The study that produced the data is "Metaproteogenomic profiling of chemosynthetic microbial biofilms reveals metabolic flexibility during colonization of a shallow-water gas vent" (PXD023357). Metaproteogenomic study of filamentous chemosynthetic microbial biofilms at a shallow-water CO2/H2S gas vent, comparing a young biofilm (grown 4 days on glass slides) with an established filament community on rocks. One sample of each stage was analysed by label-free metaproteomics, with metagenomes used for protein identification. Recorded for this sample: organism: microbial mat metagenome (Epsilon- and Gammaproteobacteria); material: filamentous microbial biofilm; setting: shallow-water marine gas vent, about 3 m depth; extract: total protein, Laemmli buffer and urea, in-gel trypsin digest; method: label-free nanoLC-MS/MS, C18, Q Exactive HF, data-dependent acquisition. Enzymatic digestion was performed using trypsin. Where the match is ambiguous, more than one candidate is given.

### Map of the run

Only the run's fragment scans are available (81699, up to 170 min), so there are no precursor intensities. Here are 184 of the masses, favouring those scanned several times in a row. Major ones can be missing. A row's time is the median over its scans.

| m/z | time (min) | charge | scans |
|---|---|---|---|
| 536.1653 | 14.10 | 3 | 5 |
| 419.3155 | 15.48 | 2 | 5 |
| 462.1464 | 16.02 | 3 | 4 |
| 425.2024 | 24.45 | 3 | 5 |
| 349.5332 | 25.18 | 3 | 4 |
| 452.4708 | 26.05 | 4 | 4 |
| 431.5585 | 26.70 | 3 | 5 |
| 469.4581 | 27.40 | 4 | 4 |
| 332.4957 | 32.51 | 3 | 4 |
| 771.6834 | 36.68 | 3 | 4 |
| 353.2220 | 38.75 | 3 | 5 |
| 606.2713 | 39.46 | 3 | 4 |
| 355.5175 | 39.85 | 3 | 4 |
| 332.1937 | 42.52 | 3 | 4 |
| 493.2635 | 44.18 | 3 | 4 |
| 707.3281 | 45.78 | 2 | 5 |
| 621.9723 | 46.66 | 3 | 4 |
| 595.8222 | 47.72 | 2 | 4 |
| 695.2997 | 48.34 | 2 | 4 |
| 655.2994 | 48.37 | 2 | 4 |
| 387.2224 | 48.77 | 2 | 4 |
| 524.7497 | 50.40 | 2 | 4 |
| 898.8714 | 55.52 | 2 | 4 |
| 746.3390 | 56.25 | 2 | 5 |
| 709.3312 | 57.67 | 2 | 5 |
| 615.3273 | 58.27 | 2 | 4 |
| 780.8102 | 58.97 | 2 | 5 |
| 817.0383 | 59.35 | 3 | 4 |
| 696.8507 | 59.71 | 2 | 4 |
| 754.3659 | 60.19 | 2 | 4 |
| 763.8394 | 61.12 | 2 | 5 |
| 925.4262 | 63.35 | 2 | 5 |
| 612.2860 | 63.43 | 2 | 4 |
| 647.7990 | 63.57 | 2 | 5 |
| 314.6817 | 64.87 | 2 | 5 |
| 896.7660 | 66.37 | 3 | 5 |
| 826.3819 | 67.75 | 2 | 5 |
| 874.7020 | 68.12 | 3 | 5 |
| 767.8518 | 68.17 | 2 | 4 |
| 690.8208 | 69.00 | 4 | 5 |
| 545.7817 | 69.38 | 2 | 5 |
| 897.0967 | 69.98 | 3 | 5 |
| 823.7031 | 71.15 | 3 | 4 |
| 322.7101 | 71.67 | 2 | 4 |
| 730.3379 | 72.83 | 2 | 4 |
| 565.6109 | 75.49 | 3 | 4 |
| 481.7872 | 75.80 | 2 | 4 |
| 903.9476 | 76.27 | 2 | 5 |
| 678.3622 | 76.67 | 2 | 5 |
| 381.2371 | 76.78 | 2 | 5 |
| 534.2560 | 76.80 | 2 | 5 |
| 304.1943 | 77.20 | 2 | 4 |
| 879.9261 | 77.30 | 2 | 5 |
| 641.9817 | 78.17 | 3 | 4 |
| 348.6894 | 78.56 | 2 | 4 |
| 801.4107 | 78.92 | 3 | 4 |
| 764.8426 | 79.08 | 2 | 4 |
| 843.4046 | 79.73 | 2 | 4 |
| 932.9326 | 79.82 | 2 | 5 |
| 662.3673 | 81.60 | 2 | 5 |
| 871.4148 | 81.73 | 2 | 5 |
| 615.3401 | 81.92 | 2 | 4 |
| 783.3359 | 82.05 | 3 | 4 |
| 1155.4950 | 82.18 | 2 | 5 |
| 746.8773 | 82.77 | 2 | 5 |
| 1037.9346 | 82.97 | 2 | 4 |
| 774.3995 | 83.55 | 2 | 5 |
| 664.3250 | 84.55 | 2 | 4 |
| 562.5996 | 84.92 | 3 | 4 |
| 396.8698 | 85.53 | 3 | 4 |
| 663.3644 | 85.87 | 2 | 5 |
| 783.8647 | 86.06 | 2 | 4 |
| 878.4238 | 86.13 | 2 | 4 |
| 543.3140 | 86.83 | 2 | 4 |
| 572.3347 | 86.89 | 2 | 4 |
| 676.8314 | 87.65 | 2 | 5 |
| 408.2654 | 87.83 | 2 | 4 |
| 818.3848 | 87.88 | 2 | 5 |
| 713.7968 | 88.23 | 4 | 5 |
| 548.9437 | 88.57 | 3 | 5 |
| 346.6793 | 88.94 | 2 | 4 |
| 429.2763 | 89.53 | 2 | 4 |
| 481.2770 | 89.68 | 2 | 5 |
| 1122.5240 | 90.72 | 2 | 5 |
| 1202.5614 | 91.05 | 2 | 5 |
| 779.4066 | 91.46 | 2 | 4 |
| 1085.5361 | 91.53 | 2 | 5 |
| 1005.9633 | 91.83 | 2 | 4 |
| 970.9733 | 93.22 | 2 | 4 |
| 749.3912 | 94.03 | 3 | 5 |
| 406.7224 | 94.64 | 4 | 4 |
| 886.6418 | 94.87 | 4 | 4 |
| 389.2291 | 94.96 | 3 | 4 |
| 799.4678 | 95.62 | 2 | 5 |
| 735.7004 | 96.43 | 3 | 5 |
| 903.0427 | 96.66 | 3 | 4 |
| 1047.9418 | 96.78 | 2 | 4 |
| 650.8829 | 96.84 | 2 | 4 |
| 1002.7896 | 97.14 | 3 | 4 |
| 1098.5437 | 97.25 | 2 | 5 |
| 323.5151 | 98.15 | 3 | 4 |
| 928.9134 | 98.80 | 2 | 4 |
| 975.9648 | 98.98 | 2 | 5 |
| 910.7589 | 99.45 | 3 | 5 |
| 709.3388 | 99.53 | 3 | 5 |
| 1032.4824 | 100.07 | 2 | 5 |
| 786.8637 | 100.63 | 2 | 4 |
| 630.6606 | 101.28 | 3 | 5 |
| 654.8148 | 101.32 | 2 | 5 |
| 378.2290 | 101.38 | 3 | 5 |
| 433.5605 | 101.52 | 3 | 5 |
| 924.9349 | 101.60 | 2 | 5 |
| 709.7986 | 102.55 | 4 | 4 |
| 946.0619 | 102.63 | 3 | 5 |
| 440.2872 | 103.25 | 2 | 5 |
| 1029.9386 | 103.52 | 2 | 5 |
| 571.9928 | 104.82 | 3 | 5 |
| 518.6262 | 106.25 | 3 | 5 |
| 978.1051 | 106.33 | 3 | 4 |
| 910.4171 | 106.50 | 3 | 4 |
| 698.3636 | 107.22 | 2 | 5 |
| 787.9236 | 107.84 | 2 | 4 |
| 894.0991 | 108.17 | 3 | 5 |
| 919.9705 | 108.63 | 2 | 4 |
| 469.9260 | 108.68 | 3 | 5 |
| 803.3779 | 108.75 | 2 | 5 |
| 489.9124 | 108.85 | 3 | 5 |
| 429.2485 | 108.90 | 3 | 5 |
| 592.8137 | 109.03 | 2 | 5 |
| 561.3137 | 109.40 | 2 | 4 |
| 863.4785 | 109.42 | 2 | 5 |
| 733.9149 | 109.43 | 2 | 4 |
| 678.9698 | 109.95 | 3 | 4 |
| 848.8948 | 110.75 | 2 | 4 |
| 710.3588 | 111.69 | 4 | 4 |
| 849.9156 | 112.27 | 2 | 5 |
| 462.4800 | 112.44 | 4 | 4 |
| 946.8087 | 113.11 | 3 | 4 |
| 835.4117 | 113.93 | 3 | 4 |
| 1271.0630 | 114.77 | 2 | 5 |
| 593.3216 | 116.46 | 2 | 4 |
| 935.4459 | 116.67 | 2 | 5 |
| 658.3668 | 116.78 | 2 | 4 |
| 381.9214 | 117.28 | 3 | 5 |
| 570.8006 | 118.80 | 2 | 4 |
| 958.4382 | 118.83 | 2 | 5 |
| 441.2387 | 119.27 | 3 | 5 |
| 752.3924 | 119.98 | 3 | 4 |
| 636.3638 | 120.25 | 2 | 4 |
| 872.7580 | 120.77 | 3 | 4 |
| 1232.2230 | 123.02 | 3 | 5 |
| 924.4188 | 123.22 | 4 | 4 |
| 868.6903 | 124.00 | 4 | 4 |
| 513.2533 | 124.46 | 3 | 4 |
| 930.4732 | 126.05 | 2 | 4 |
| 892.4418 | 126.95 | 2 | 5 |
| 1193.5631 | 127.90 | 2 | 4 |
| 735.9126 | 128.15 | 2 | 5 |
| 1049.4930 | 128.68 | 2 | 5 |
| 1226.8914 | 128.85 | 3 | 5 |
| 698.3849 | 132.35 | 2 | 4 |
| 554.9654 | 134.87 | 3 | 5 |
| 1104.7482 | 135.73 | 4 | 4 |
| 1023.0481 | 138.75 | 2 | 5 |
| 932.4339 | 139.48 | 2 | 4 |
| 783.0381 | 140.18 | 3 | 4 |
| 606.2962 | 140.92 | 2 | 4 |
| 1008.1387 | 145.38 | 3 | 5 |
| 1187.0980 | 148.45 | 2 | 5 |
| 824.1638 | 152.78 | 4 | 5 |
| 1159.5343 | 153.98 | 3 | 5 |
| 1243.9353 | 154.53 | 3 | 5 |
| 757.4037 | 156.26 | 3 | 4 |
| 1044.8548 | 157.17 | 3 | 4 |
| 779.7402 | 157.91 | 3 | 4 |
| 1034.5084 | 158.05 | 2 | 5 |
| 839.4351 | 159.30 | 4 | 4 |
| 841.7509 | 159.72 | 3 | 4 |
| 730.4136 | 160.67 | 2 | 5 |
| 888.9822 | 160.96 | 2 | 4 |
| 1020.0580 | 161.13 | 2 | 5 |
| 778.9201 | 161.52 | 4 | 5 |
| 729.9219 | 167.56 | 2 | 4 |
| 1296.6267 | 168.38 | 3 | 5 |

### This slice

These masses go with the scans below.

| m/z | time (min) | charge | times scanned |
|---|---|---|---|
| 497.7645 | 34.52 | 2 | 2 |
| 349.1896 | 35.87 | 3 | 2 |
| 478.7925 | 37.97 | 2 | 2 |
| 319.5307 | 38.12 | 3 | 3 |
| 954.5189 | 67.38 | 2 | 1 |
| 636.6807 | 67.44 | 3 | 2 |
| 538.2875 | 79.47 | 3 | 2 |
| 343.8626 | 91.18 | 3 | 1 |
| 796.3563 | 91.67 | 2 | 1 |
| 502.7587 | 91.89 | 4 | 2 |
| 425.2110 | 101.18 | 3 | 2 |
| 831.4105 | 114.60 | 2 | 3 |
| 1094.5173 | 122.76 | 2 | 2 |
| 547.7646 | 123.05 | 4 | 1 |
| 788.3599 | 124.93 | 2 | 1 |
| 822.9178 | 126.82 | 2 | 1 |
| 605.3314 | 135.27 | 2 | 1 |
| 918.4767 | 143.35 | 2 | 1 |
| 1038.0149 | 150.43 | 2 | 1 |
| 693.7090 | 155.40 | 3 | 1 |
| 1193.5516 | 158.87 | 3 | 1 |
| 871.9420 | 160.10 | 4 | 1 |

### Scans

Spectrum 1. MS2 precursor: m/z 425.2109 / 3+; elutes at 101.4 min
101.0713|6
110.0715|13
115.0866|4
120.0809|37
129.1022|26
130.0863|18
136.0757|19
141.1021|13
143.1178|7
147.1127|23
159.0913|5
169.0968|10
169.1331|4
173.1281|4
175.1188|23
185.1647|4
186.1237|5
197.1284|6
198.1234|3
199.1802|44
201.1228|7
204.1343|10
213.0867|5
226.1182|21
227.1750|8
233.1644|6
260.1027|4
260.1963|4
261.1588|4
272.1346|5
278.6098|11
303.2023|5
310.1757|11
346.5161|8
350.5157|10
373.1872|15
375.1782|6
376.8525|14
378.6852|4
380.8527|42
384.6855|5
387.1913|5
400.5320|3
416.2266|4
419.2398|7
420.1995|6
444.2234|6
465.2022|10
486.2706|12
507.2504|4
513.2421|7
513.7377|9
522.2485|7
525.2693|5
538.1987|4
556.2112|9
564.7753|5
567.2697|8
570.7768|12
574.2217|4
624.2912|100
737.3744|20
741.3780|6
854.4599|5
Explained peaks: no ion series assigned
Assignment: not identified

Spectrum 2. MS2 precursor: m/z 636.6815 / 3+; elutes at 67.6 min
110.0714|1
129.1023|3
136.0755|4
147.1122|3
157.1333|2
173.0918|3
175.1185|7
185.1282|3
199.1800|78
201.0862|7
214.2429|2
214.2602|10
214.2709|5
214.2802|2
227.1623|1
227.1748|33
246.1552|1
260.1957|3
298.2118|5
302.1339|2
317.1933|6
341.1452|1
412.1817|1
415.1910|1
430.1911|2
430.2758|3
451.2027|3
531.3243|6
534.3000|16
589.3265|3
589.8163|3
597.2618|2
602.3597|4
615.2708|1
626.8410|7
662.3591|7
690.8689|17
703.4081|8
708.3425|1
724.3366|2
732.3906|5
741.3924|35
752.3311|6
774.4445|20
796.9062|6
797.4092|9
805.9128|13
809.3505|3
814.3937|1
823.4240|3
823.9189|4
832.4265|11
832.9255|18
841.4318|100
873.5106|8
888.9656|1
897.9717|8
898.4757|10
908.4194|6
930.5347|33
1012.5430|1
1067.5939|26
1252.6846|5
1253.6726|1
Explained peaks: no ion series assigned
Assignment: no peptide assigned

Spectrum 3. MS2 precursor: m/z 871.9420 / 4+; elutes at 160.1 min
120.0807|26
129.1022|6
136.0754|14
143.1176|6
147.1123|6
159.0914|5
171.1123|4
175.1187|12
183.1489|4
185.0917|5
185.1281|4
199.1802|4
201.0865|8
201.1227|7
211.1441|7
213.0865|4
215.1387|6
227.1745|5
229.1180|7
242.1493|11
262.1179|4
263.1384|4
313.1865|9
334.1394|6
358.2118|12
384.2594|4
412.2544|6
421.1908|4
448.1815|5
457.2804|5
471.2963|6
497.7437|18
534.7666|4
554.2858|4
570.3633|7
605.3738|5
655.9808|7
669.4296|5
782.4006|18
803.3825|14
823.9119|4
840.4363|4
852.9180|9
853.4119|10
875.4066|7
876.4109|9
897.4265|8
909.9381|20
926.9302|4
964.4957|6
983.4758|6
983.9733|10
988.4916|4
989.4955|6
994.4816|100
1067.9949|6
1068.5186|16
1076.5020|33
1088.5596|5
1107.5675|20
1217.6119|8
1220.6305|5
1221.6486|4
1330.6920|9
Explained peaks:
- y1 +R, 175.1187
- y6, 782.4006
- y7 +D, 897.4265
- y8 +P, 994.4816
- y8²⁺, 497.7437
- y9 +I, 1107.5675
- y9²⁺, 554.2858
- b2 +IP, 211.1441
- b3 +F, 358.2118
- b4 +I, 471.2963
- b5 +V, 570.3633
- b6 +V, 669.4296
- b19²⁺, 1076.5020
- b19-NH3²⁺, 1067.9949
- a2, 183.1489
- int(PD-CO), 185.0917
- int(LI-CO), 199.1802
- int(DL-CO), 201.1227
- int(PD), 213.0865
- int(LI), 227.1745
- int(DL), 229.1180
- int(NF), 262.1179
- int(PFIV), 457.2804
- imm. F, 120.0807
- imm. Y, 136.0754
Assignment: IPFIVVSDAYHSEMVNFSDLIIPDTTYLER [90%]

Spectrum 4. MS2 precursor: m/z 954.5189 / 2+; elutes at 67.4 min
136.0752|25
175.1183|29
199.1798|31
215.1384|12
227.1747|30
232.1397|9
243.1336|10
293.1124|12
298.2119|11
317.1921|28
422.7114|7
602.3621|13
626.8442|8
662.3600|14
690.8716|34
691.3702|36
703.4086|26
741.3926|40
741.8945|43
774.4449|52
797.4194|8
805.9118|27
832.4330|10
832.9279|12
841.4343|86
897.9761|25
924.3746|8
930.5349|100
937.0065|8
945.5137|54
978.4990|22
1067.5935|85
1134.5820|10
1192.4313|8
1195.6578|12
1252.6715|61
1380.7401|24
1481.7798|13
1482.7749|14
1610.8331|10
Explained peaks: no ion series assigned
Assignment: unassigned

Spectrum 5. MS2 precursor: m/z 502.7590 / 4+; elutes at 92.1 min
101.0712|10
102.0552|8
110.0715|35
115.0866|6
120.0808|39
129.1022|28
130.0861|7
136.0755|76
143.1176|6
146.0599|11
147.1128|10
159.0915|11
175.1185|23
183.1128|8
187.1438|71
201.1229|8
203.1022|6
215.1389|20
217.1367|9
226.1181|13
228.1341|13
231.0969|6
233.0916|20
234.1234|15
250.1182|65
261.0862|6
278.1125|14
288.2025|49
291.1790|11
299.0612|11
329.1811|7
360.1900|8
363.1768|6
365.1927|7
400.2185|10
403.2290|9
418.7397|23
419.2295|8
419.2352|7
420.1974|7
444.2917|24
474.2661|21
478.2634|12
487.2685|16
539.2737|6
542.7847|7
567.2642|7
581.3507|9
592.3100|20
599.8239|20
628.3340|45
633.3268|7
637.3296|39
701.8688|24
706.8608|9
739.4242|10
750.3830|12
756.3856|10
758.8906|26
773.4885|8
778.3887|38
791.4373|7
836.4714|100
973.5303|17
Explained peaks:
- y1 +R, 175.1185
- y2 +L, 288.2025
- y4 +GV, 444.2917
- y5 +H, 581.3507
- y5²⁺, 291.1790
- y7 +SA, 739.4242
- y8 +P, 836.4714
- y8²⁺, 418.7397
- y9 +H, 973.5303
- y9²⁺, 487.2685
- y11²⁺ +PQ, 599.8239
- y11³⁺, 400.2185
- y12²⁺ +G, 628.3340
- y12³⁺, 419.2295
- y13²⁺ +F, 701.8688
- y14²⁺ +N, 758.8906
- b2 +NY, 278.1125
- y9-H2O²⁺, 478.2634
- y10-NH3²⁺, 542.7847
- y14-NH3²⁺, 750.3830
- b2-NH3, 261.0862
- a2, 250.1182
- int(TL-CO), 187.1438
- int(TL), 215.1389
- int(PQ), 226.1181
- int(LN), 228.1341
- int(TLN), 329.1811
- int(PQH), 363.1768
- int(AHGV), 365.1927
- int(GPQH), 420.1974
- imm. Q, 101.0712
- imm. H, 110.0715
- imm. F, 120.0808
- imm. Y, 136.0755
Assignment: NYTLNFGPQHPSAHGVLR [99%]

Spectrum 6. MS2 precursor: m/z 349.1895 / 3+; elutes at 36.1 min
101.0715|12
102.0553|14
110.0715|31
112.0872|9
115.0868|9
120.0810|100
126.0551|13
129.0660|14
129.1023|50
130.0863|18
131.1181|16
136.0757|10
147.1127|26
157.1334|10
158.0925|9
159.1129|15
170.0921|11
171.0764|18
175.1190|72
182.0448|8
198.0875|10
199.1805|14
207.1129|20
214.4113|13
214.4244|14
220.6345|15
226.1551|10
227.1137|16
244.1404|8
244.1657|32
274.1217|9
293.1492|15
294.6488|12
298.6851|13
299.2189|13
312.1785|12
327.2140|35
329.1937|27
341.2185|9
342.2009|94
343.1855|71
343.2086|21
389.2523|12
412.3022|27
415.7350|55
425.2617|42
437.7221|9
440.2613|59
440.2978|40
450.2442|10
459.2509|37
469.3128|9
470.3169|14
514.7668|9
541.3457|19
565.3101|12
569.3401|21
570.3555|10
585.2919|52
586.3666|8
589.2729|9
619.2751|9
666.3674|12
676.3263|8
Explained peaks:
- y1 +R, 175.1190
- y3 +PA, 343.2086
- y4 +P, 440.2613
- y4²⁺, 220.6345
- y5²⁺ +R, 298.6851
- y6²⁺ +S, 342.2009
- y7²⁺ +F, 415.7350
- y8²⁺ +S, 459.2509
- y1-NH3, 158.0925
- y6-NH3, 666.3674
- y8-H2O²⁺, 450.2442
- b2-H2O, 198.0875
- b5-NH3, 589.2729
- b5-H2O²⁺, 294.6488
- a1, 101.0715
- prec-H2O³⁺, 343.1855
- int(SR), 244.1404
- imm. R-NH3, 112.0872
- imm. F, 120.0810
Assignment: QSFSRPPAR [99%]

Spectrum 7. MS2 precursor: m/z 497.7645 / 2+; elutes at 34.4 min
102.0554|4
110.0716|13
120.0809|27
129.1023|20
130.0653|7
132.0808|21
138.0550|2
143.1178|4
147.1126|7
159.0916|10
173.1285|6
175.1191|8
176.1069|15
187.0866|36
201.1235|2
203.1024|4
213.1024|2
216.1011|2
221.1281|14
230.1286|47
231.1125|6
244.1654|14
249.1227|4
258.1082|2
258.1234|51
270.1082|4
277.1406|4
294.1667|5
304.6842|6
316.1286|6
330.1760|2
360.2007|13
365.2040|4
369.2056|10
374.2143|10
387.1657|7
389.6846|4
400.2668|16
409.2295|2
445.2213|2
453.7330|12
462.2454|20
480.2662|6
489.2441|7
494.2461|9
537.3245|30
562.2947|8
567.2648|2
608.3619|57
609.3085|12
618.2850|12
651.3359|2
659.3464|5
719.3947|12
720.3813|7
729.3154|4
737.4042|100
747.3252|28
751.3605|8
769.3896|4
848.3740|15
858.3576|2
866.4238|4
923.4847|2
Explained peaks:
- y1 +K, 147.1126
- y2 +P, 244.1654
- y3 +R, 400.2668
- y4 +H, 537.3245
- y5 +A, 608.3619
- y5²⁺, 304.6842
- y6 +E, 737.4042
- y6²⁺, 369.2056
- y7 +W, 923.4847
- y7²⁺, 462.2454
- b2 +AW, 258.1234
- b3 +E, 387.1657
- b6 +AHR, 751.3605
- y1-H2O, 129.1023
- y6-H2O, 719.3947
- y6-NH3, 720.3813
- y6-H2O²⁺, 360.2007
- y7-NH3²⁺, 453.7330
- a2, 230.1286
- int(HR), 294.1667
- int(WE), 316.1286
- int(AHR), 365.2040
- int(EAHR), 494.2461
- imm. E, 102.0554
- imm. H, 110.0716
- imm. W, 159.0916
Assignment: AWEAHRPK [99%]

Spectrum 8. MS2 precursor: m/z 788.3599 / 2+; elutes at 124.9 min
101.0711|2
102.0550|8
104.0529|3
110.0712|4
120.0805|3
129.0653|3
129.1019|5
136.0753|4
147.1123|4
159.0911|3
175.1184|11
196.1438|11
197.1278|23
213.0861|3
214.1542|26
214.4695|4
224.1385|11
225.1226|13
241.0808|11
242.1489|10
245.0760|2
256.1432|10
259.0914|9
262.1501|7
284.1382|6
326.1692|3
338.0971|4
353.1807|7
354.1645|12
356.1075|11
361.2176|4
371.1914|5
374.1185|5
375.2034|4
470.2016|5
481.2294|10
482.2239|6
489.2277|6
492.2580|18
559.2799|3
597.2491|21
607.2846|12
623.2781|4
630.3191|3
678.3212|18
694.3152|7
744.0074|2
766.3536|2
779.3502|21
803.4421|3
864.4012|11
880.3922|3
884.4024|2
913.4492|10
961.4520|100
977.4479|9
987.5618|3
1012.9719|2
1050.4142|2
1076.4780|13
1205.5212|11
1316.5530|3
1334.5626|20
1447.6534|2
Explained peaks:
- y1 +R, 175.1184
- y6, 678.3212
- y7 +W, 864.4012
- y8 +P, 961.4520
- y8²⁺, 481.2294
- y9 +D, 1076.4780
- y10 +E, 1205.5212
- y11 +Q(+0.98), 1334.5626
- y12 +L, 1447.6534
- b2 +QL, 242.1489
- b3 +Q(+0.98), 371.1914
- y11-H2O, 1316.5530
- b2-H2O, 224.1385
- b2-NH3, 225.1226
- b3-H2O, 353.1807
- b3-NH3, 354.1645
- b4-H2O, 482.2239
- b5-H2O, 597.2491
- a1, 101.0711
- a2, 214.1542
- prec-H2O²⁺, 779.3502
- int(DP), 213.0861
- int(Q(+0.98)E-H2O), 241.0808
- int(ED), 245.0760
- int(PW-CO), 256.1432
- int(Q(+0.98)E), 259.0914
- int(PW), 284.1382
- int(Q(+0.98)ED-H2O), 356.1075
- int(Q(+0.98)ED), 374.1185
- imm. E, 102.0550
- imm. M, 104.0529
- imm. W, 159.0911
Assignment: QLQ(+0.98)EDPWSDMVAR [99%]

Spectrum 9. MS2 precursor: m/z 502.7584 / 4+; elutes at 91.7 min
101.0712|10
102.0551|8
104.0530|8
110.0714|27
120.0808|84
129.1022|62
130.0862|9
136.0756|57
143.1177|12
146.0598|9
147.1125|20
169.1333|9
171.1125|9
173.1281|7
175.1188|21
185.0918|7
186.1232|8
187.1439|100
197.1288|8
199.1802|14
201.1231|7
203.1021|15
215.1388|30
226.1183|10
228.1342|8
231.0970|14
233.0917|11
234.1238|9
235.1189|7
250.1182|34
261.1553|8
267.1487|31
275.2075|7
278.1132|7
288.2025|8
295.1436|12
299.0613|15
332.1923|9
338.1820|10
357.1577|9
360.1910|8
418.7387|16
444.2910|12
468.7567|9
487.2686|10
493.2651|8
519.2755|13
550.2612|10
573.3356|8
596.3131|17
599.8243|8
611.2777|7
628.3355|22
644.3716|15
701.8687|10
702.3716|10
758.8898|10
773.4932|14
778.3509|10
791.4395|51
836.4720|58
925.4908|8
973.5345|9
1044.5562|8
The same precursor as scan 5 and at about the same time. The peaks in common include scan 5's y8, y8²⁺, y9, y9²⁺, y11²⁺, y12²⁺, y13²⁺ and y14²⁺.
Explained peaks:
- y1 +R, 175.1188
- y2 +L, 288.2025
- y4 +GV, 444.2910
- y8, 836.4720
- y8²⁺, 418.7387
- y9 +H, 973.5345
- y9²⁺, 487.2686
- y11²⁺ +PQ, 599.8243
- y12²⁺ +G, 628.3355
- y13²⁺ +F, 701.8687
- y14²⁺ +N, 758.8898
- b2 +NY, 278.1132
- a2, 250.1182
- imm. Q, 101.0712
- imm. H, 110.0714
- imm. F, 120.0808
- imm. Y, 136.0756
- y13²⁺ 13C, 702.3716
Assignment: NYTLNFGPQHPSAHGVLR [99%]

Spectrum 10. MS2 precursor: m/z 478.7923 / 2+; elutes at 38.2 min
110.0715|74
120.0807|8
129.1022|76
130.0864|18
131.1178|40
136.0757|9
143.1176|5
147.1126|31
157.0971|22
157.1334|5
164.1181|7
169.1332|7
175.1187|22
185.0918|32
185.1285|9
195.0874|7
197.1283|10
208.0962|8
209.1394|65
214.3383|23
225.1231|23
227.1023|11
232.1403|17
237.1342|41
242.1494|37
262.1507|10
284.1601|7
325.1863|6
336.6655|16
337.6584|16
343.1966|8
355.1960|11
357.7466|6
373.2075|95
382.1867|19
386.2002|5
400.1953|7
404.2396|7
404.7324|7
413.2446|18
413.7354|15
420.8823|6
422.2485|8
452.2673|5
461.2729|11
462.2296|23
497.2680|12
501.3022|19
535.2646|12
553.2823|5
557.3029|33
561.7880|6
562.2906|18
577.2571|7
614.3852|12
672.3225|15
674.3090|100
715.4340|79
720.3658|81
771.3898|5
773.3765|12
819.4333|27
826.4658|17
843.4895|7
Explained peaks:
- y1 +K, 147.1126
- y3 +PE, 373.2075
- y4 +K, 501.3022
- y5 +L, 614.3852
- y6 +T, 715.4340
- y7 +Q, 843.4895
- y7²⁺, 422.2485
- b2 +LQ, 242.1494
- b3 +T, 343.1966
- y1-H2O, 129.1022
- y1-NH3, 130.0864
- y3-H2O, 355.1960
- y7-NH3, 826.4658
- y7-H2O²⁺, 413.2446
- y7-NH3²⁺, 413.7354
- b2-NH3, 225.1231
- b3-H2O, 325.1863
Assignment: LQTLKPEK [99%]

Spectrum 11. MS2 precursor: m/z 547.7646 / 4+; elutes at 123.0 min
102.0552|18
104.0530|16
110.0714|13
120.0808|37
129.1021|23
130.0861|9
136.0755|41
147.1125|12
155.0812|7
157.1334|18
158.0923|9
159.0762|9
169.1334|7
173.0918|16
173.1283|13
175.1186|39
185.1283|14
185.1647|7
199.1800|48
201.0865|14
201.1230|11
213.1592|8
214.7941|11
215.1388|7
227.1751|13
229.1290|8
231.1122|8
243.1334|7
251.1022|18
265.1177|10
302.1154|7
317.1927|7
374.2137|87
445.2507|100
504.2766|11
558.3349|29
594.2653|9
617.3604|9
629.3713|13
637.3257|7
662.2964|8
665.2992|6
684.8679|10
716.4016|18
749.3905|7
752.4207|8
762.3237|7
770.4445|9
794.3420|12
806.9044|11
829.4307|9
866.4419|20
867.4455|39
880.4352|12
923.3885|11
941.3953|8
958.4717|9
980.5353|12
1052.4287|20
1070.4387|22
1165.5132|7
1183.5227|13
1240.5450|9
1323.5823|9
Explained peaks:
- y1 +R, 175.1186
- y3 +AA, 317.1927
- y4 +G, 374.2137
- y5 +A, 445.2507
- y6 +I, 558.3349
- y7 +A, 629.3713
- y8 +S, 716.4016
- b7, 941.3953
- b8 +E, 1070.4387
- b9 +L, 1183.5227
- b10 +G, 1240.5450
- y1-NH3, 158.0923
- y2-NH3, 229.1290
- y9-H2O, 829.4307
- b4-H2O, 594.2653
- b5-H2O, 665.2992
- b6-H2O, 794.3420
- b7-H2O, 923.3885
- b8-H2O, 1052.4287
- b9-H2O, 1165.5132
- b11-H2O, 1323.5823
- b11-H2O²⁺, 662.2964
- a1, 102.0552
- a2, 265.1177
- int(AI-CO), 157.1334
- int(GT), 159.0762
- int(AE-CO), 173.0918
- int(AI), 185.1283
- int(AE), 201.0865
- int(EL-CO), 215.1388
- int(EL), 243.1334
- imm. M, 104.0530
- imm. Y, 136.0755
Assignment: EYYRAEEELGTMSAIAGAAR [99%]

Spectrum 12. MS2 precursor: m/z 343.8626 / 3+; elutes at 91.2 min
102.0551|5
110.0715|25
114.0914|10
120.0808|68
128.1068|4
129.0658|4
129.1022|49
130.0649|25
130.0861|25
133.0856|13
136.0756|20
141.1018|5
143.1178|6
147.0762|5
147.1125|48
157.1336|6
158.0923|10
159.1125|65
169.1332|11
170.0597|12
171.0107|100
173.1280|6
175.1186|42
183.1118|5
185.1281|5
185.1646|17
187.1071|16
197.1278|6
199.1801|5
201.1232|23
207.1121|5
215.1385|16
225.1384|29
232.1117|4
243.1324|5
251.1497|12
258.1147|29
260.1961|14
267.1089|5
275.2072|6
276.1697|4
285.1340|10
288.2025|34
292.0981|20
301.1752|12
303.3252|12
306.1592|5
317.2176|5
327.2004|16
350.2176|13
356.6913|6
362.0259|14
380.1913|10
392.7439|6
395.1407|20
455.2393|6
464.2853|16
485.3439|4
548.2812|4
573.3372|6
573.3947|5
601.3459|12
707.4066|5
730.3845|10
Explained peaks:
- y1 +K, 147.1125
- y2 +I, 260.1961
- y3 +G, 317.2176
- y3²⁺, 159.1125
- y4 +F, 464.2853
- y5 +H, 601.3459
- y5²⁺, 301.1752
- y6 +E, 730.3845
- b2 +SV, 187.1071
- y1-H2O, 129.1022
- y1-NH3, 130.0861
- y6-H2O²⁺, 356.6913
- b5-H2O, 548.2812
- int(LEH), 380.1913
- int(HFGI), 455.2393
- imm. E, 102.0551
- imm. H, 110.0715
- imm. F, 120.0808
Assignment: SVLEHFGIK [99%]

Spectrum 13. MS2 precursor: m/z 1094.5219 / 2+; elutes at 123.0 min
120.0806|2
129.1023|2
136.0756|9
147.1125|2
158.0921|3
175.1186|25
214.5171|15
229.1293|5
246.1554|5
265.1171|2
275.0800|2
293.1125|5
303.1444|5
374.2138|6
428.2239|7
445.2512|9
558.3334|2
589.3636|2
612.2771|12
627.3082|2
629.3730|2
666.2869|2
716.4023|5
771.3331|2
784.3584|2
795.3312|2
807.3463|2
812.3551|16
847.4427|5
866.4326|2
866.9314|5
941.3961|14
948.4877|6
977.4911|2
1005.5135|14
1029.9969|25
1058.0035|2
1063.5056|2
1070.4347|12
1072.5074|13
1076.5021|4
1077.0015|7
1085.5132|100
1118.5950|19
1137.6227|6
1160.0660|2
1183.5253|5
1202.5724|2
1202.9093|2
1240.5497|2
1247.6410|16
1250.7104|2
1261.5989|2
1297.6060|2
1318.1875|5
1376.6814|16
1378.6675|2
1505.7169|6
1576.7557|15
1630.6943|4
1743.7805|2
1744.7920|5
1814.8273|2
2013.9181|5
Same neutral mass as scan 11, in a different charge state and at about the same time. The peaks in common include that scan's b9, b10, y1, y4, y5, y6, y7 and y8.
Explained peaks:
- y1 +R, 175.1186
- y2 +A, 246.1554
- y4 +GA, 374.2138
- y5 +A, 445.2512
- y6 +I, 558.3334
- y7 +A, 629.3730
- y8 +S, 716.4023
- y9 +M, 847.4427
- y10 +T, 948.4877
- y11 +G, 1005.5135
- y12 +L, 1118.5950
- y13 +E, 1247.6410
- y14 +E, 1376.6814
- y15 +E, 1505.7169
- y16 +A, 1576.7557
- y17²⁺ +R, 866.9314
- y19²⁺ +YY, 1029.9969
- b2 +EY, 293.1125
- b4 +YR, 612.2771
- b6 +AE, 812.3551
- b7 +E, 941.3961
- b8 +E, 1070.4347
- b9 +L, 1183.5253
- b10 +G, 1240.5497
- b14, 1630.6943
- b15 +I, 1743.7805
- b16 +A, 1814.8273
- b19 +GAA, 2013.9181
- y1-NH3, 158.0921
- y2-NH3, 229.1293
- y5-NH3, 428.2239
- b5-NH3, 666.2869
- b6-NH3, 795.3312
- b13-H2O²⁺, 771.3331
- b14-NH3²⁺, 807.3463
- a2, 265.1171
- a6, 784.3584
- prec-H2O²⁺, 1085.5132
- imm. Y, 136.0756
- b15 13C, 1744.7920
Assignment: EYYRAEEELGTMSAIAGAAR [99%]

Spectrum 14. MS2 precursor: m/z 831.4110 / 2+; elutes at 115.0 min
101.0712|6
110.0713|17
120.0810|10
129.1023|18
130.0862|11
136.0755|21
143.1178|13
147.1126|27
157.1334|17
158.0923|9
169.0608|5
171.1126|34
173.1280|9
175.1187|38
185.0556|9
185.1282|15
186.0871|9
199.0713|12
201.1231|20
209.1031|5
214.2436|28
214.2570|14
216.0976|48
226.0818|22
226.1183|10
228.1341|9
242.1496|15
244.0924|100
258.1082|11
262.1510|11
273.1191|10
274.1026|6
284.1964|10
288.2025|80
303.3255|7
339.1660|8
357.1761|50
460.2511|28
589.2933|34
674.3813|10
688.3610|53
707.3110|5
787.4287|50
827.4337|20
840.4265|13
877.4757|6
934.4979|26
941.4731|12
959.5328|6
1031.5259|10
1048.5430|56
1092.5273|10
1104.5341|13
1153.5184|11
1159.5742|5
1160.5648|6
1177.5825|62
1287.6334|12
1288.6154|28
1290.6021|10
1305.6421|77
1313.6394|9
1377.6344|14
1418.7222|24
Explained peaks:
- y1 +K, 147.1126
- y7, 840.4265
- y8 +T, 941.4731
- y9 +Y, 1104.5341
- y11 +GE, 1290.6021
- y12 +S, 1377.6344
- b2 +VA, 171.1126
- b3 +L, 284.1964
- y1-H2O, 129.1023
- y1-NH3, 130.0862
- y8-CH4SO, 877.4757
- y12-CH4SO, 1313.6394
- a2, 143.1178
- imm. F, 120.0810
- imm. Y, 136.0755
Assignment: VALSGEYTTNAM(+15.99)LFK picked at isotope +1 [85%]

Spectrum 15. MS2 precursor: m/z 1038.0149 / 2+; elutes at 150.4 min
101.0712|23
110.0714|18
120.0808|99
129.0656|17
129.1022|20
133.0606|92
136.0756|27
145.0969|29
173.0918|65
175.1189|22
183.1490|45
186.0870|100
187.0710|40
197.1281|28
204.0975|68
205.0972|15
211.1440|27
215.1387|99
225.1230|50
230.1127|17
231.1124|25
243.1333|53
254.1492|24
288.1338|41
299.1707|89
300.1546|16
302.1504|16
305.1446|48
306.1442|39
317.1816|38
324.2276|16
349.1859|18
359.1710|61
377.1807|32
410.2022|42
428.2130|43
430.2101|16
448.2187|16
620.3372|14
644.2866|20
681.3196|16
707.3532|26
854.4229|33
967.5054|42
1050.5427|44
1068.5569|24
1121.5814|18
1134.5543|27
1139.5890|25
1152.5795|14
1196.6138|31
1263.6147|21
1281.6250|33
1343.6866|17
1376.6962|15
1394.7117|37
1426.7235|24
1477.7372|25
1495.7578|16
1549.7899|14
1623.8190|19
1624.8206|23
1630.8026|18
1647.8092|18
Explained peaks:
- y1 +N, 133.0606
- y2 +A, 204.0975
- y3 +T, 305.1446
- y7, 681.3196
- y15, 1647.8092
- b2 +EL, 243.1333
- b3 +G, 300.1546
- b4 +Q, 428.2130
- b10, 1134.5543
- b11 +F, 1281.6250
- b12 +L, 1394.7117
- b13 +T, 1495.7578
- b15 +AG, 1623.8190
- y2-H2O, 186.0870
- y2-NH3, 187.0710
- y15-NH3, 1630.8026
- b2-H2O, 225.1230
- b4-H2O, 410.2022
- b6-H2O, 620.3372
- b11-H2O, 1263.6147
- b12-H2O, 1376.6962
- b13-H2O, 1477.7372
- a2, 215.1387
- int(AG), 129.0656
- int(TA-CO), 145.0969
- int(TA), 173.0918
- int(PI-CO), 183.1490
- int(GF), 205.0972
- int(PI), 211.1440
- int(TAG), 230.1127
- int(GFT-H2O), 288.1338
- int(LGQ), 299.1707
- int(GFT), 306.1442
- int(PII), 324.2276
- int(TAGF), 377.1807
- int(PIIMHD), 707.3532
- imm. Q, 101.0712
- imm. H, 110.0714
- imm. F, 120.0808
- b15 13C, 1624.8206
Assignment: ELGQPIIMHDFLTAGFTAN [99%]

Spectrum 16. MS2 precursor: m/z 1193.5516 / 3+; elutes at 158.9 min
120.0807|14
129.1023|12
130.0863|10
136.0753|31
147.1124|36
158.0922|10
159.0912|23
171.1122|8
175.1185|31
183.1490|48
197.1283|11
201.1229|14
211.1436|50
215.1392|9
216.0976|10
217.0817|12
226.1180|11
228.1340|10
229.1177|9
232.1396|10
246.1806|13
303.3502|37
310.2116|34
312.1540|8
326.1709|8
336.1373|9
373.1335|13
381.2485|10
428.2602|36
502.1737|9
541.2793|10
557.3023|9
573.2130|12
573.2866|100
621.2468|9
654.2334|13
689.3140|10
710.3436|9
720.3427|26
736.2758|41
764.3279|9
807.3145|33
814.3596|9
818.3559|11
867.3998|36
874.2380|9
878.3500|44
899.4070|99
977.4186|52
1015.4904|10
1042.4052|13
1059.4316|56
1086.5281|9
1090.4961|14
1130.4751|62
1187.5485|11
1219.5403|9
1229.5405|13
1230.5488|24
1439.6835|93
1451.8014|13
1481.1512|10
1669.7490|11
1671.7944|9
Explained peaks:
- y1 +K, 147.1124
- y2 +V, 246.1806
- y5 +PDD, 573.2866
- y8 +PND, 899.4070
- y9 +C(+57.02), 1059.4316
- y10 +A, 1130.4751
- y11 +V, 1229.5405
- y13 +PI, 1439.6835
- y13²⁺, 720.3427
- b4, 373.1335
- b6 +AE, 573.2130
- b7 +Y, 736.2758
- b8 +A, 807.3145
- b9 +A, 878.3500
- b10 +V, 977.4186
- b11 +I, 1090.4961
- b12 +E, 1219.5403
- y1-H2O, 129.1023
- y1-NH3, 130.0863
- y9-NH3, 1042.4052
- int(AV), 171.1122
- int(PI-CO), 183.1490
- int(IT-H2O), 197.1283
- int(PI), 211.1436
- int(IT), 215.1392
- int(SE), 217.0817
- int(IN), 228.1340
- int(PIV), 310.2116
- int(PIVA), 381.2485
- int(PIVAC(+57.02)), 541.2793
- int(PNDPDD), 654.2334
- imm. Y, 136.0753
- y11 13C, 1230.5488
Assignment: ADADAEYAAVIEINMSEITEPIVAC(+57.02)PNDPDDVK picked at isotope +3 [50%]; or ADADAEYAAVIEIN(+0.98)MSEITEPIVAC(+57.02)PNDPDDVK picked at isotope +2 [50%]
Either deamidation, or the instrument picked a heavier isotope.

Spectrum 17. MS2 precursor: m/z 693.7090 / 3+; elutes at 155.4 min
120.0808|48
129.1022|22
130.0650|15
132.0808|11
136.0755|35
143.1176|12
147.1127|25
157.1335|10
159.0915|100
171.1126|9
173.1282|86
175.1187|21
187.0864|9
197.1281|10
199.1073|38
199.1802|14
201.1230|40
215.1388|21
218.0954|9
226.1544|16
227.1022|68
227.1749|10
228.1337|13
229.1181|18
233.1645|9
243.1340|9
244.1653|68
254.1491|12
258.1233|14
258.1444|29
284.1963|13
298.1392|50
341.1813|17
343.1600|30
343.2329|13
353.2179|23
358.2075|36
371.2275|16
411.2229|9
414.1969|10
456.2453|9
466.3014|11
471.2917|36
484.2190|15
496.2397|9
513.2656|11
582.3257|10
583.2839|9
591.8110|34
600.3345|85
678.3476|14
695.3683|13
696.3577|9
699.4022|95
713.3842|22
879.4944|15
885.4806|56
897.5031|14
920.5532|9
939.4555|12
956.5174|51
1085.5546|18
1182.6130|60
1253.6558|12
Explained peaks:
- y1 +K, 147.1127
- y2 +P, 244.1653
- y3 +N, 358.2075
- y4 +I, 471.2917
- y5 +E, 600.3345
- y6 +V, 699.4022
- y7 +W, 885.4806
- y8 +A, 956.5174
- y9 +E, 1085.5546
- y10 +P, 1182.6130
- y10²⁺, 591.8110
- y11 +A, 1253.6558
- b2 +SI, 201.1230
- b3 +G, 258.1444
- b4 +I, 371.2275
- b7 +LNN(+0.98), 713.3842
- b9 +LA, 897.5031
- y1-H2O, 129.1022
- y2-H2O, 226.1544
- y3-NH3, 341.1813
- y5-H2O, 582.3257
- b4-H2O, 353.2179
- b5-H2O, 466.3014
- b7-H2O, 695.3683
- b7-NH3, 696.3577
- b9-H2O, 879.4944
- a2, 173.1282
- a4, 343.2329
- int(IG-CO), 143.1176
- int(IG), 171.1126
- int(PE-CO), 199.1073
- int(IL-CO), 199.1802
- int(EI-CO), 215.1388
- int(PE), 227.1022
- int(IL), 227.1749
- int(LN), 228.1337
- int(N(+0.98)L), 229.1181
- int(EI), 243.1340
- int(AW), 258.1233
- int(IGI), 284.1963
- int(APE), 298.1392
- int(LNN(+0.98)), 343.1600
- int(LAPE), 411.2229
- int(NN(+0.98)LA), 414.1969
- int(ILNN(+0.98)), 456.2453
- int(PEAW), 484.2190
- int(PEAWV), 583.2839
- imm. W, 159.0915
Assignment: SIGILNN(+0.98)LAPEAWVEINPK [55%]; or SIGILN(+0.98)NLAPEAWVEINPK [40%]
The doubt is over which residue is modified.

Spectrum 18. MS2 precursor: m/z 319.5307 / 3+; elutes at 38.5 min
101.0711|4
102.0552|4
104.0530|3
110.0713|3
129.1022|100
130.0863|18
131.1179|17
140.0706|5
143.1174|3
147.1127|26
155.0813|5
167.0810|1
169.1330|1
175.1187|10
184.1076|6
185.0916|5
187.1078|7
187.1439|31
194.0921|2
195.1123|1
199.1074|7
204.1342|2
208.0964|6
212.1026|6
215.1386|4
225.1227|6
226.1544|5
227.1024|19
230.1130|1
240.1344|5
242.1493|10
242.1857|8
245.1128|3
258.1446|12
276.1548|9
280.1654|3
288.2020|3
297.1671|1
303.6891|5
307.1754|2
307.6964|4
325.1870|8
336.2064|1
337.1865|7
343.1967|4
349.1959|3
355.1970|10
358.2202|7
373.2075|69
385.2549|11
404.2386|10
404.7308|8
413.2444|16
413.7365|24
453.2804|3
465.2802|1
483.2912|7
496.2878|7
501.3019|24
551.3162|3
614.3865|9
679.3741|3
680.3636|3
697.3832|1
The same neutral mass as scan 10, at another charge and at about the same time. Shared peaks include scan 10's b2, b3, y1, y3, y4 and y5.
Explained peaks:
- y1 +K, 147.1127
- y2 +E, 276.1548
- y3 +P, 373.2075
- y3²⁺, 187.1078
- y4 +K, 501.3019
- y5 +L, 614.3865
- y5²⁺, 307.6964
- y6²⁺ +T, 358.2202
- b2 +LQ, 242.1493
- b3 +T, 343.1967
- y1-H2O, 129.1022
- y1-NH3, 130.0863
- y2-H2O, 258.1446
- y3-H2O, 355.1970
- y4-H2O, 483.2912
- y7-H2O²⁺, 413.2444
- y7-NH3²⁺, 413.7365
- b2-NH3, 225.1227
- b3-H2O, 325.1870
- int(TL-CO), 187.1439
- int(PE-CO), 199.1074
- int(QT-H2O), 212.1026
- int(TL), 215.1386
- int(KP), 226.1544
- int(PE), 227.1024
- int(QT), 230.1130
- int(LK), 242.1857
- imm. Q, 101.0711
- imm. E, 102.0552
Assignment: LQTLKPEK [99%]

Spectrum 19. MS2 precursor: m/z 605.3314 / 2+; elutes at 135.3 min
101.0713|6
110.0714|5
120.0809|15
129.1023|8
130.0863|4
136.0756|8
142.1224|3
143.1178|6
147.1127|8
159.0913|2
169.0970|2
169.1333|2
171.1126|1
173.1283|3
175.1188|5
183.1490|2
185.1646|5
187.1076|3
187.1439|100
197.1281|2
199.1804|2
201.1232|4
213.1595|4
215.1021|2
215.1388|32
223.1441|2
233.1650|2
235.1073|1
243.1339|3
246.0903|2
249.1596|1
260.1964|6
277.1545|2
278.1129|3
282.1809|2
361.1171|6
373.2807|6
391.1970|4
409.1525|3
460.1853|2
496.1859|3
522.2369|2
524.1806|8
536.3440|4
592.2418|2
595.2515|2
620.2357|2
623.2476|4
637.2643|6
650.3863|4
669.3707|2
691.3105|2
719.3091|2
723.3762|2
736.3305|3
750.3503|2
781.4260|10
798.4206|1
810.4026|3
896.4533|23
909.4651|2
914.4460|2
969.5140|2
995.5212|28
Explained peaks:
- y1 +K, 147.1127
- y2 +L, 260.1964
- y3 +L, 373.2807
- y4 +Y, 536.3440
- y5 +N, 650.3863
- y6 +M, 781.4260
- y7 +D, 896.4533
- y8 +V, 995.5212
- b2 +TL, 215.1388
- y1-H2O, 129.1023
- y1-NH3, 130.0863
- b2-H2O, 197.1281
- a2, 187.1439
- int(LV-CO), 185.1646
- int(VD-CO), 187.1076
- int(LV), 213.1595
- int(VD), 215.1021
- int(MN), 246.0903
- int(YL-CO), 249.1596
- int(YL), 277.1545
- int(NY), 278.1129
- int(DMN), 361.1171
- int(NYL), 391.1970
- int(MNY), 409.1525
- int(VDMN), 460.1853
- int(MNYL), 522.2369
- int(DMNY), 524.1806
- imm. Y, 136.0756
Assignment: TLVDMNYLLK [99%]

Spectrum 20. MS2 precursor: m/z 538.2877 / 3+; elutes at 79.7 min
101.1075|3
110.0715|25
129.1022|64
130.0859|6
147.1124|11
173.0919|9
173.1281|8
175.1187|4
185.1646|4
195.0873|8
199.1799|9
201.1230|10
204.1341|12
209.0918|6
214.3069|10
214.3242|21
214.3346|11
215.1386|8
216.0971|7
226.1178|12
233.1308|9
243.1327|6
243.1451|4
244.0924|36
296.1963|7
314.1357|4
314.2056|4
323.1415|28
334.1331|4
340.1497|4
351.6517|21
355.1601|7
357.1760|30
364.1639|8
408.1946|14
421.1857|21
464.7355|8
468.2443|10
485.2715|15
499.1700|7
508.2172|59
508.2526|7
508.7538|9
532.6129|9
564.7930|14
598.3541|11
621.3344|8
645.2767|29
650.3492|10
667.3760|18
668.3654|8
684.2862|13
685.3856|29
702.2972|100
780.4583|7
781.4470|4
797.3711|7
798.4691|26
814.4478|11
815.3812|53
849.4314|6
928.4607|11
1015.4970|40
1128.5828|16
Explained peaks:
- y1 +K, 147.1124
- y2 +G, 204.1341
- y3 +C(+57.02), 364.1639
- y4 +G, 421.1857
- y5 +S, 508.2172
- y6 +H, 645.2767
- y6²⁺, 323.1415
- y7 +G, 702.2972
- y7²⁺, 351.6517
- y8 +I, 815.3812
- y8²⁺, 408.1946
- y9 +I, 928.4607
- y9²⁺, 464.7355
- y10 +S, 1015.4970
- y10²⁺, 508.2526
- y11 +I, 1128.5828
- y11²⁺, 564.7930
- y12²⁺ +I, 621.3344
- b2 +KN, 243.1451
- b4 +EI, 485.2715
- b5 +I, 598.3541
- b6 +S, 685.3856
- b7 +I, 798.4691
- y1-H2O, 129.1022
- y1-NH3, 130.0859
- y6-H2O²⁺, 314.1357
- y7-H2O, 684.2862
- y8-H2O, 797.3711
- b2-NH3, 226.1178
- b3-NH3, 355.1601
- b4-NH3, 468.2443
- b6-H2O, 667.3760
- b6-NH3, 668.3654
- b7-H2O, 780.4583
- b7-NH3, 781.4470
- a1, 101.1075
- prec-NH3³⁺, 532.6129
- int(IS-CO), 173.1281
- int(GH), 195.0873
- int(IS), 201.1230
- int(EI-CO), 215.1386
- int(NE-CO), 216.0971
- int(EI), 243.1327
- int(NE), 244.0924
- int(IIS-H2O), 296.1963
- int(IIS), 314.2056
- int(NEI), 357.1760
- imm. H, 110.0715
Assignment: KNEIISIIGHSGC(+57.02)GK [99%]

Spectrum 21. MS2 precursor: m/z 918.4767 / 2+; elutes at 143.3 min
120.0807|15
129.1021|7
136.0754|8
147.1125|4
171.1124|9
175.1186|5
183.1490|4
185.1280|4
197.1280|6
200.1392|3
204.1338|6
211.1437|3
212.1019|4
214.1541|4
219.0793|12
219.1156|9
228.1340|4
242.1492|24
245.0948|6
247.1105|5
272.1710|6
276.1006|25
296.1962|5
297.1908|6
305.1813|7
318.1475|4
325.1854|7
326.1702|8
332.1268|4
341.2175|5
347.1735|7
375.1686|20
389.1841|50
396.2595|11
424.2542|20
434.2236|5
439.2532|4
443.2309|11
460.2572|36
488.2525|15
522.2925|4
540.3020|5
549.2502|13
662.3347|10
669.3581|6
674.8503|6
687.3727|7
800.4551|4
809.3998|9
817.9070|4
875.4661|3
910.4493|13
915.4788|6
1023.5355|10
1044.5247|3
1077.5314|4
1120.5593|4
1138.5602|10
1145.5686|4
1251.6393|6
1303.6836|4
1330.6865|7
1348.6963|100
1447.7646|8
Explained peaks:
- y1 +K, 147.1125
- y2 +G, 204.1338
- y3 +T, 305.1813
- y4 +E, 434.2236
- y5 +D, 549.2502
- y6 +I, 662.3347
- y7 +F, 809.3998
- y8 +T, 910.4493
- y9 +L, 1023.5355
- y10 +D, 1138.5602
- y11 +L, 1251.6393
- y12 +P, 1348.6963
- y12²⁺, 674.8503
- y13 +V, 1447.7646
- b2 +LG, 171.1124
- b3 +A, 242.1492
- b4 +M(+15.99), 389.1841
- b5 +V, 488.2525
- y1-H2O, 129.1021
- y10-H2O, 1120.5593
- y12-H2O, 1330.6865
- b4-CH4SO, 325.1854
- b5-CH4SO, 424.2542
- a3, 214.1541
- a5, 460.2572
- int(PL-CO), 183.1490
- int(VP), 197.1280
- int(PL), 211.1437
- int(AM(+15.99)), 219.0793
- int(M(+15.99)V-CO), 219.1156
- int(M(+15.99)V), 247.1105
- int(GAM(+15.99)), 276.1006
- int(AM(+15.99)V), 318.1475
- int(PLD), 326.1702
- int(GAM(+15.99)V), 375.1686
- int(PLDL), 439.2532
- int(PLDLT), 540.3020
- int(PLDLTF), 687.3727
- imm. F, 120.0807
Assignment: LGAM(+15.99)VPLDLTFIDETGK [99%]

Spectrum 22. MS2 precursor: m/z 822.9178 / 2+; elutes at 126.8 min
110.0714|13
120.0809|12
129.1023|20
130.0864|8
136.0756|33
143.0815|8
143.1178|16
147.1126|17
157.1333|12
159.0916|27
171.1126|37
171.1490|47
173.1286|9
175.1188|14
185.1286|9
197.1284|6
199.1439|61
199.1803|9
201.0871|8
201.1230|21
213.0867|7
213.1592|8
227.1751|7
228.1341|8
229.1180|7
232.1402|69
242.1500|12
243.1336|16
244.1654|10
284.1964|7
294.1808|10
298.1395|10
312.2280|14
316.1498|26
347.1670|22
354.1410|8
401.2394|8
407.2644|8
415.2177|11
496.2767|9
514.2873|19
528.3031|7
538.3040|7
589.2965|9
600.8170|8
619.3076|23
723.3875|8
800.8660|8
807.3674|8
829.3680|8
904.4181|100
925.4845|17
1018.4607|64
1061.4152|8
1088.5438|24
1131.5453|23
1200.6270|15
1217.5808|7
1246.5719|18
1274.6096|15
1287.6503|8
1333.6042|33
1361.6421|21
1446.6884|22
Explained peaks:
- y1 +K, 147.1126
- y2 +F, 294.1808
- y3 +L, 407.2644
- y4 +M, 538.3040
- y6 +NA, 723.3875
- y8 +TT, 925.4845
- y9 +Y, 1088.5438
- y10 +E, 1217.5808
- y11 +G, 1274.6096
- y12 +S, 1361.6421
- b2 +VA, 171.1126
- b3 +L, 284.1964
- y1-H2O, 129.1023
- y1-NH3, 130.0864
- a2, 143.1178
- imm. F, 120.0809
- imm. Y, 136.0756
Assignment: VALSGEYTTNAMLFK [99%]

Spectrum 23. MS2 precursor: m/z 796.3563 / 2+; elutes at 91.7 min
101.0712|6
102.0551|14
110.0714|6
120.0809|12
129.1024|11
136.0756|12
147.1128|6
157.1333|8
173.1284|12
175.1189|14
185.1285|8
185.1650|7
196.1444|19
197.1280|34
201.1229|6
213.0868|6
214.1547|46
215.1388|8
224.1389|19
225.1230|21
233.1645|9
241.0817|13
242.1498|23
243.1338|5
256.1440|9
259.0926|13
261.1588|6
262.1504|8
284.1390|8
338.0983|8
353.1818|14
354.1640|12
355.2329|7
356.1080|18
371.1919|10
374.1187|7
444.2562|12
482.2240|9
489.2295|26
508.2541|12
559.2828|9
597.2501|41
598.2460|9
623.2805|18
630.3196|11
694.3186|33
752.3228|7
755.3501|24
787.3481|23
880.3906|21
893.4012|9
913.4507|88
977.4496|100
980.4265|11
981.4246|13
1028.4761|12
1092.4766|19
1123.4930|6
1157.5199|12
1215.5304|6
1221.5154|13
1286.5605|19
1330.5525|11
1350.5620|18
Against scan 8, this peptide measures about 15.99 Da heavier. The peaks in common include scan 8's b2, b3 and y1. Shifted by that mass, divided by the ion's charge: scan 8's y6 to 694.3186, y7 to 880.3906, y8 to 977.4496, y8²⁺ to 489.2295, y9 to 1092.4766.
Explained peaks:
- y1 +R, 175.1189
- y6, 694.3186
- y7 +W, 880.3906
- y8 +P, 977.4496
- y8²⁺, 489.2295
- y9 +D, 1092.4766
- y10 +E, 1221.5154
- y11 +Q(+0.98), 1350.5620
- b2 +QL, 242.1498
- b3 +Q(+0.98), 371.1919
- y6-CH4SO, 630.3196
- y8-CH4SO, 913.4507
- y9-CH4SO, 1028.4761
- y10-CH4SO, 1157.5199
- y11-CH4SO, 1286.5605
- b2-H2O, 224.1389
- b2-NH3, 225.1230
- b3-H2O, 353.1818
- b3-NH3, 354.1640
- b4-H2O, 482.2240
- b5-H2O, 597.2501
- a1, 101.0712
- a2, 214.1547
- prec-H2O²⁺, 787.3481
- int(DP), 213.0868
- int(LQ(+0.98)-CO), 215.1388
- int(Q(+0.98)E-H2O), 241.0817
- int(LQ(+0.98)), 243.1338
- int(PW-CO), 256.1440
- int(Q(+0.98)E), 259.0926
- int(PW), 284.1390
- int(Q(+0.98)ED-H2O), 356.1080
- int(Q(+0.98)ED), 374.1187
- imm. E, 102.0551
Assignment: QLQ(+0.98)EDPWSDM(+15.99)VAR [99%]

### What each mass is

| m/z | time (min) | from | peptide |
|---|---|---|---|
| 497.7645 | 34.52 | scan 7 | AWEAHRPK |
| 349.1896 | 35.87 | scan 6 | QSFSRPPAR |
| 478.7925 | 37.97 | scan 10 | LQTLKPEK |
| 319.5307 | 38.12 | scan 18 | LQTLKPEK |
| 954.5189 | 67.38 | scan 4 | not assigned |
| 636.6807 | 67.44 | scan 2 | not assigned |
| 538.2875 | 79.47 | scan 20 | KNEIISIIGHSGC(+57.02)GK |
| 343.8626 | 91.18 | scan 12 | SVLEHFGIK |
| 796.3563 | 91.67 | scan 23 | QLQ(+0.98)EDPWSDM(+15.99)VAR |
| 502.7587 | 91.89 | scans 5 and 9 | NYTLNFGPQHPSAHGVLR |
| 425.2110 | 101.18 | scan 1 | not assigned |
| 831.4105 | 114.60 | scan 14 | VALSGEYTTNAM(+15.99)LFK picked at isotope +1 |
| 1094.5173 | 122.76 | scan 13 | EYYRAEEELGTMSAIAGAAR |
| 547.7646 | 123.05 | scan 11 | EYYRAEEELGTMSAIAGAAR |
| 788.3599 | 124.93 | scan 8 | QLQ(+0.98)EDPWSDMVAR |
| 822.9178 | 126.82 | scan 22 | VALSGEYTTNAMLFK |
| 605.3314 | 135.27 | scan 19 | TLVDMNYLLK |
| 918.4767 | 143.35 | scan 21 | LGAM(+15.99)VPLDLTFIDETGK |
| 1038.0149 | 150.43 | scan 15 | ELGQPIIMHDFLTAGFTAN |
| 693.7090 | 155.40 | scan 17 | SIGILNN(+0.98)LAPEAWVEINPK (site uncertain) |
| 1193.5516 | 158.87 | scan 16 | ADADAEYAAVIEINMSEITEPIVAC(+57.02)PNDPDDVK picked at isotope +3 (uncertain) |
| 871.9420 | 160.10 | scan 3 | IPFIVVSDAYHSEMVNFSDLIIPDTTYLER |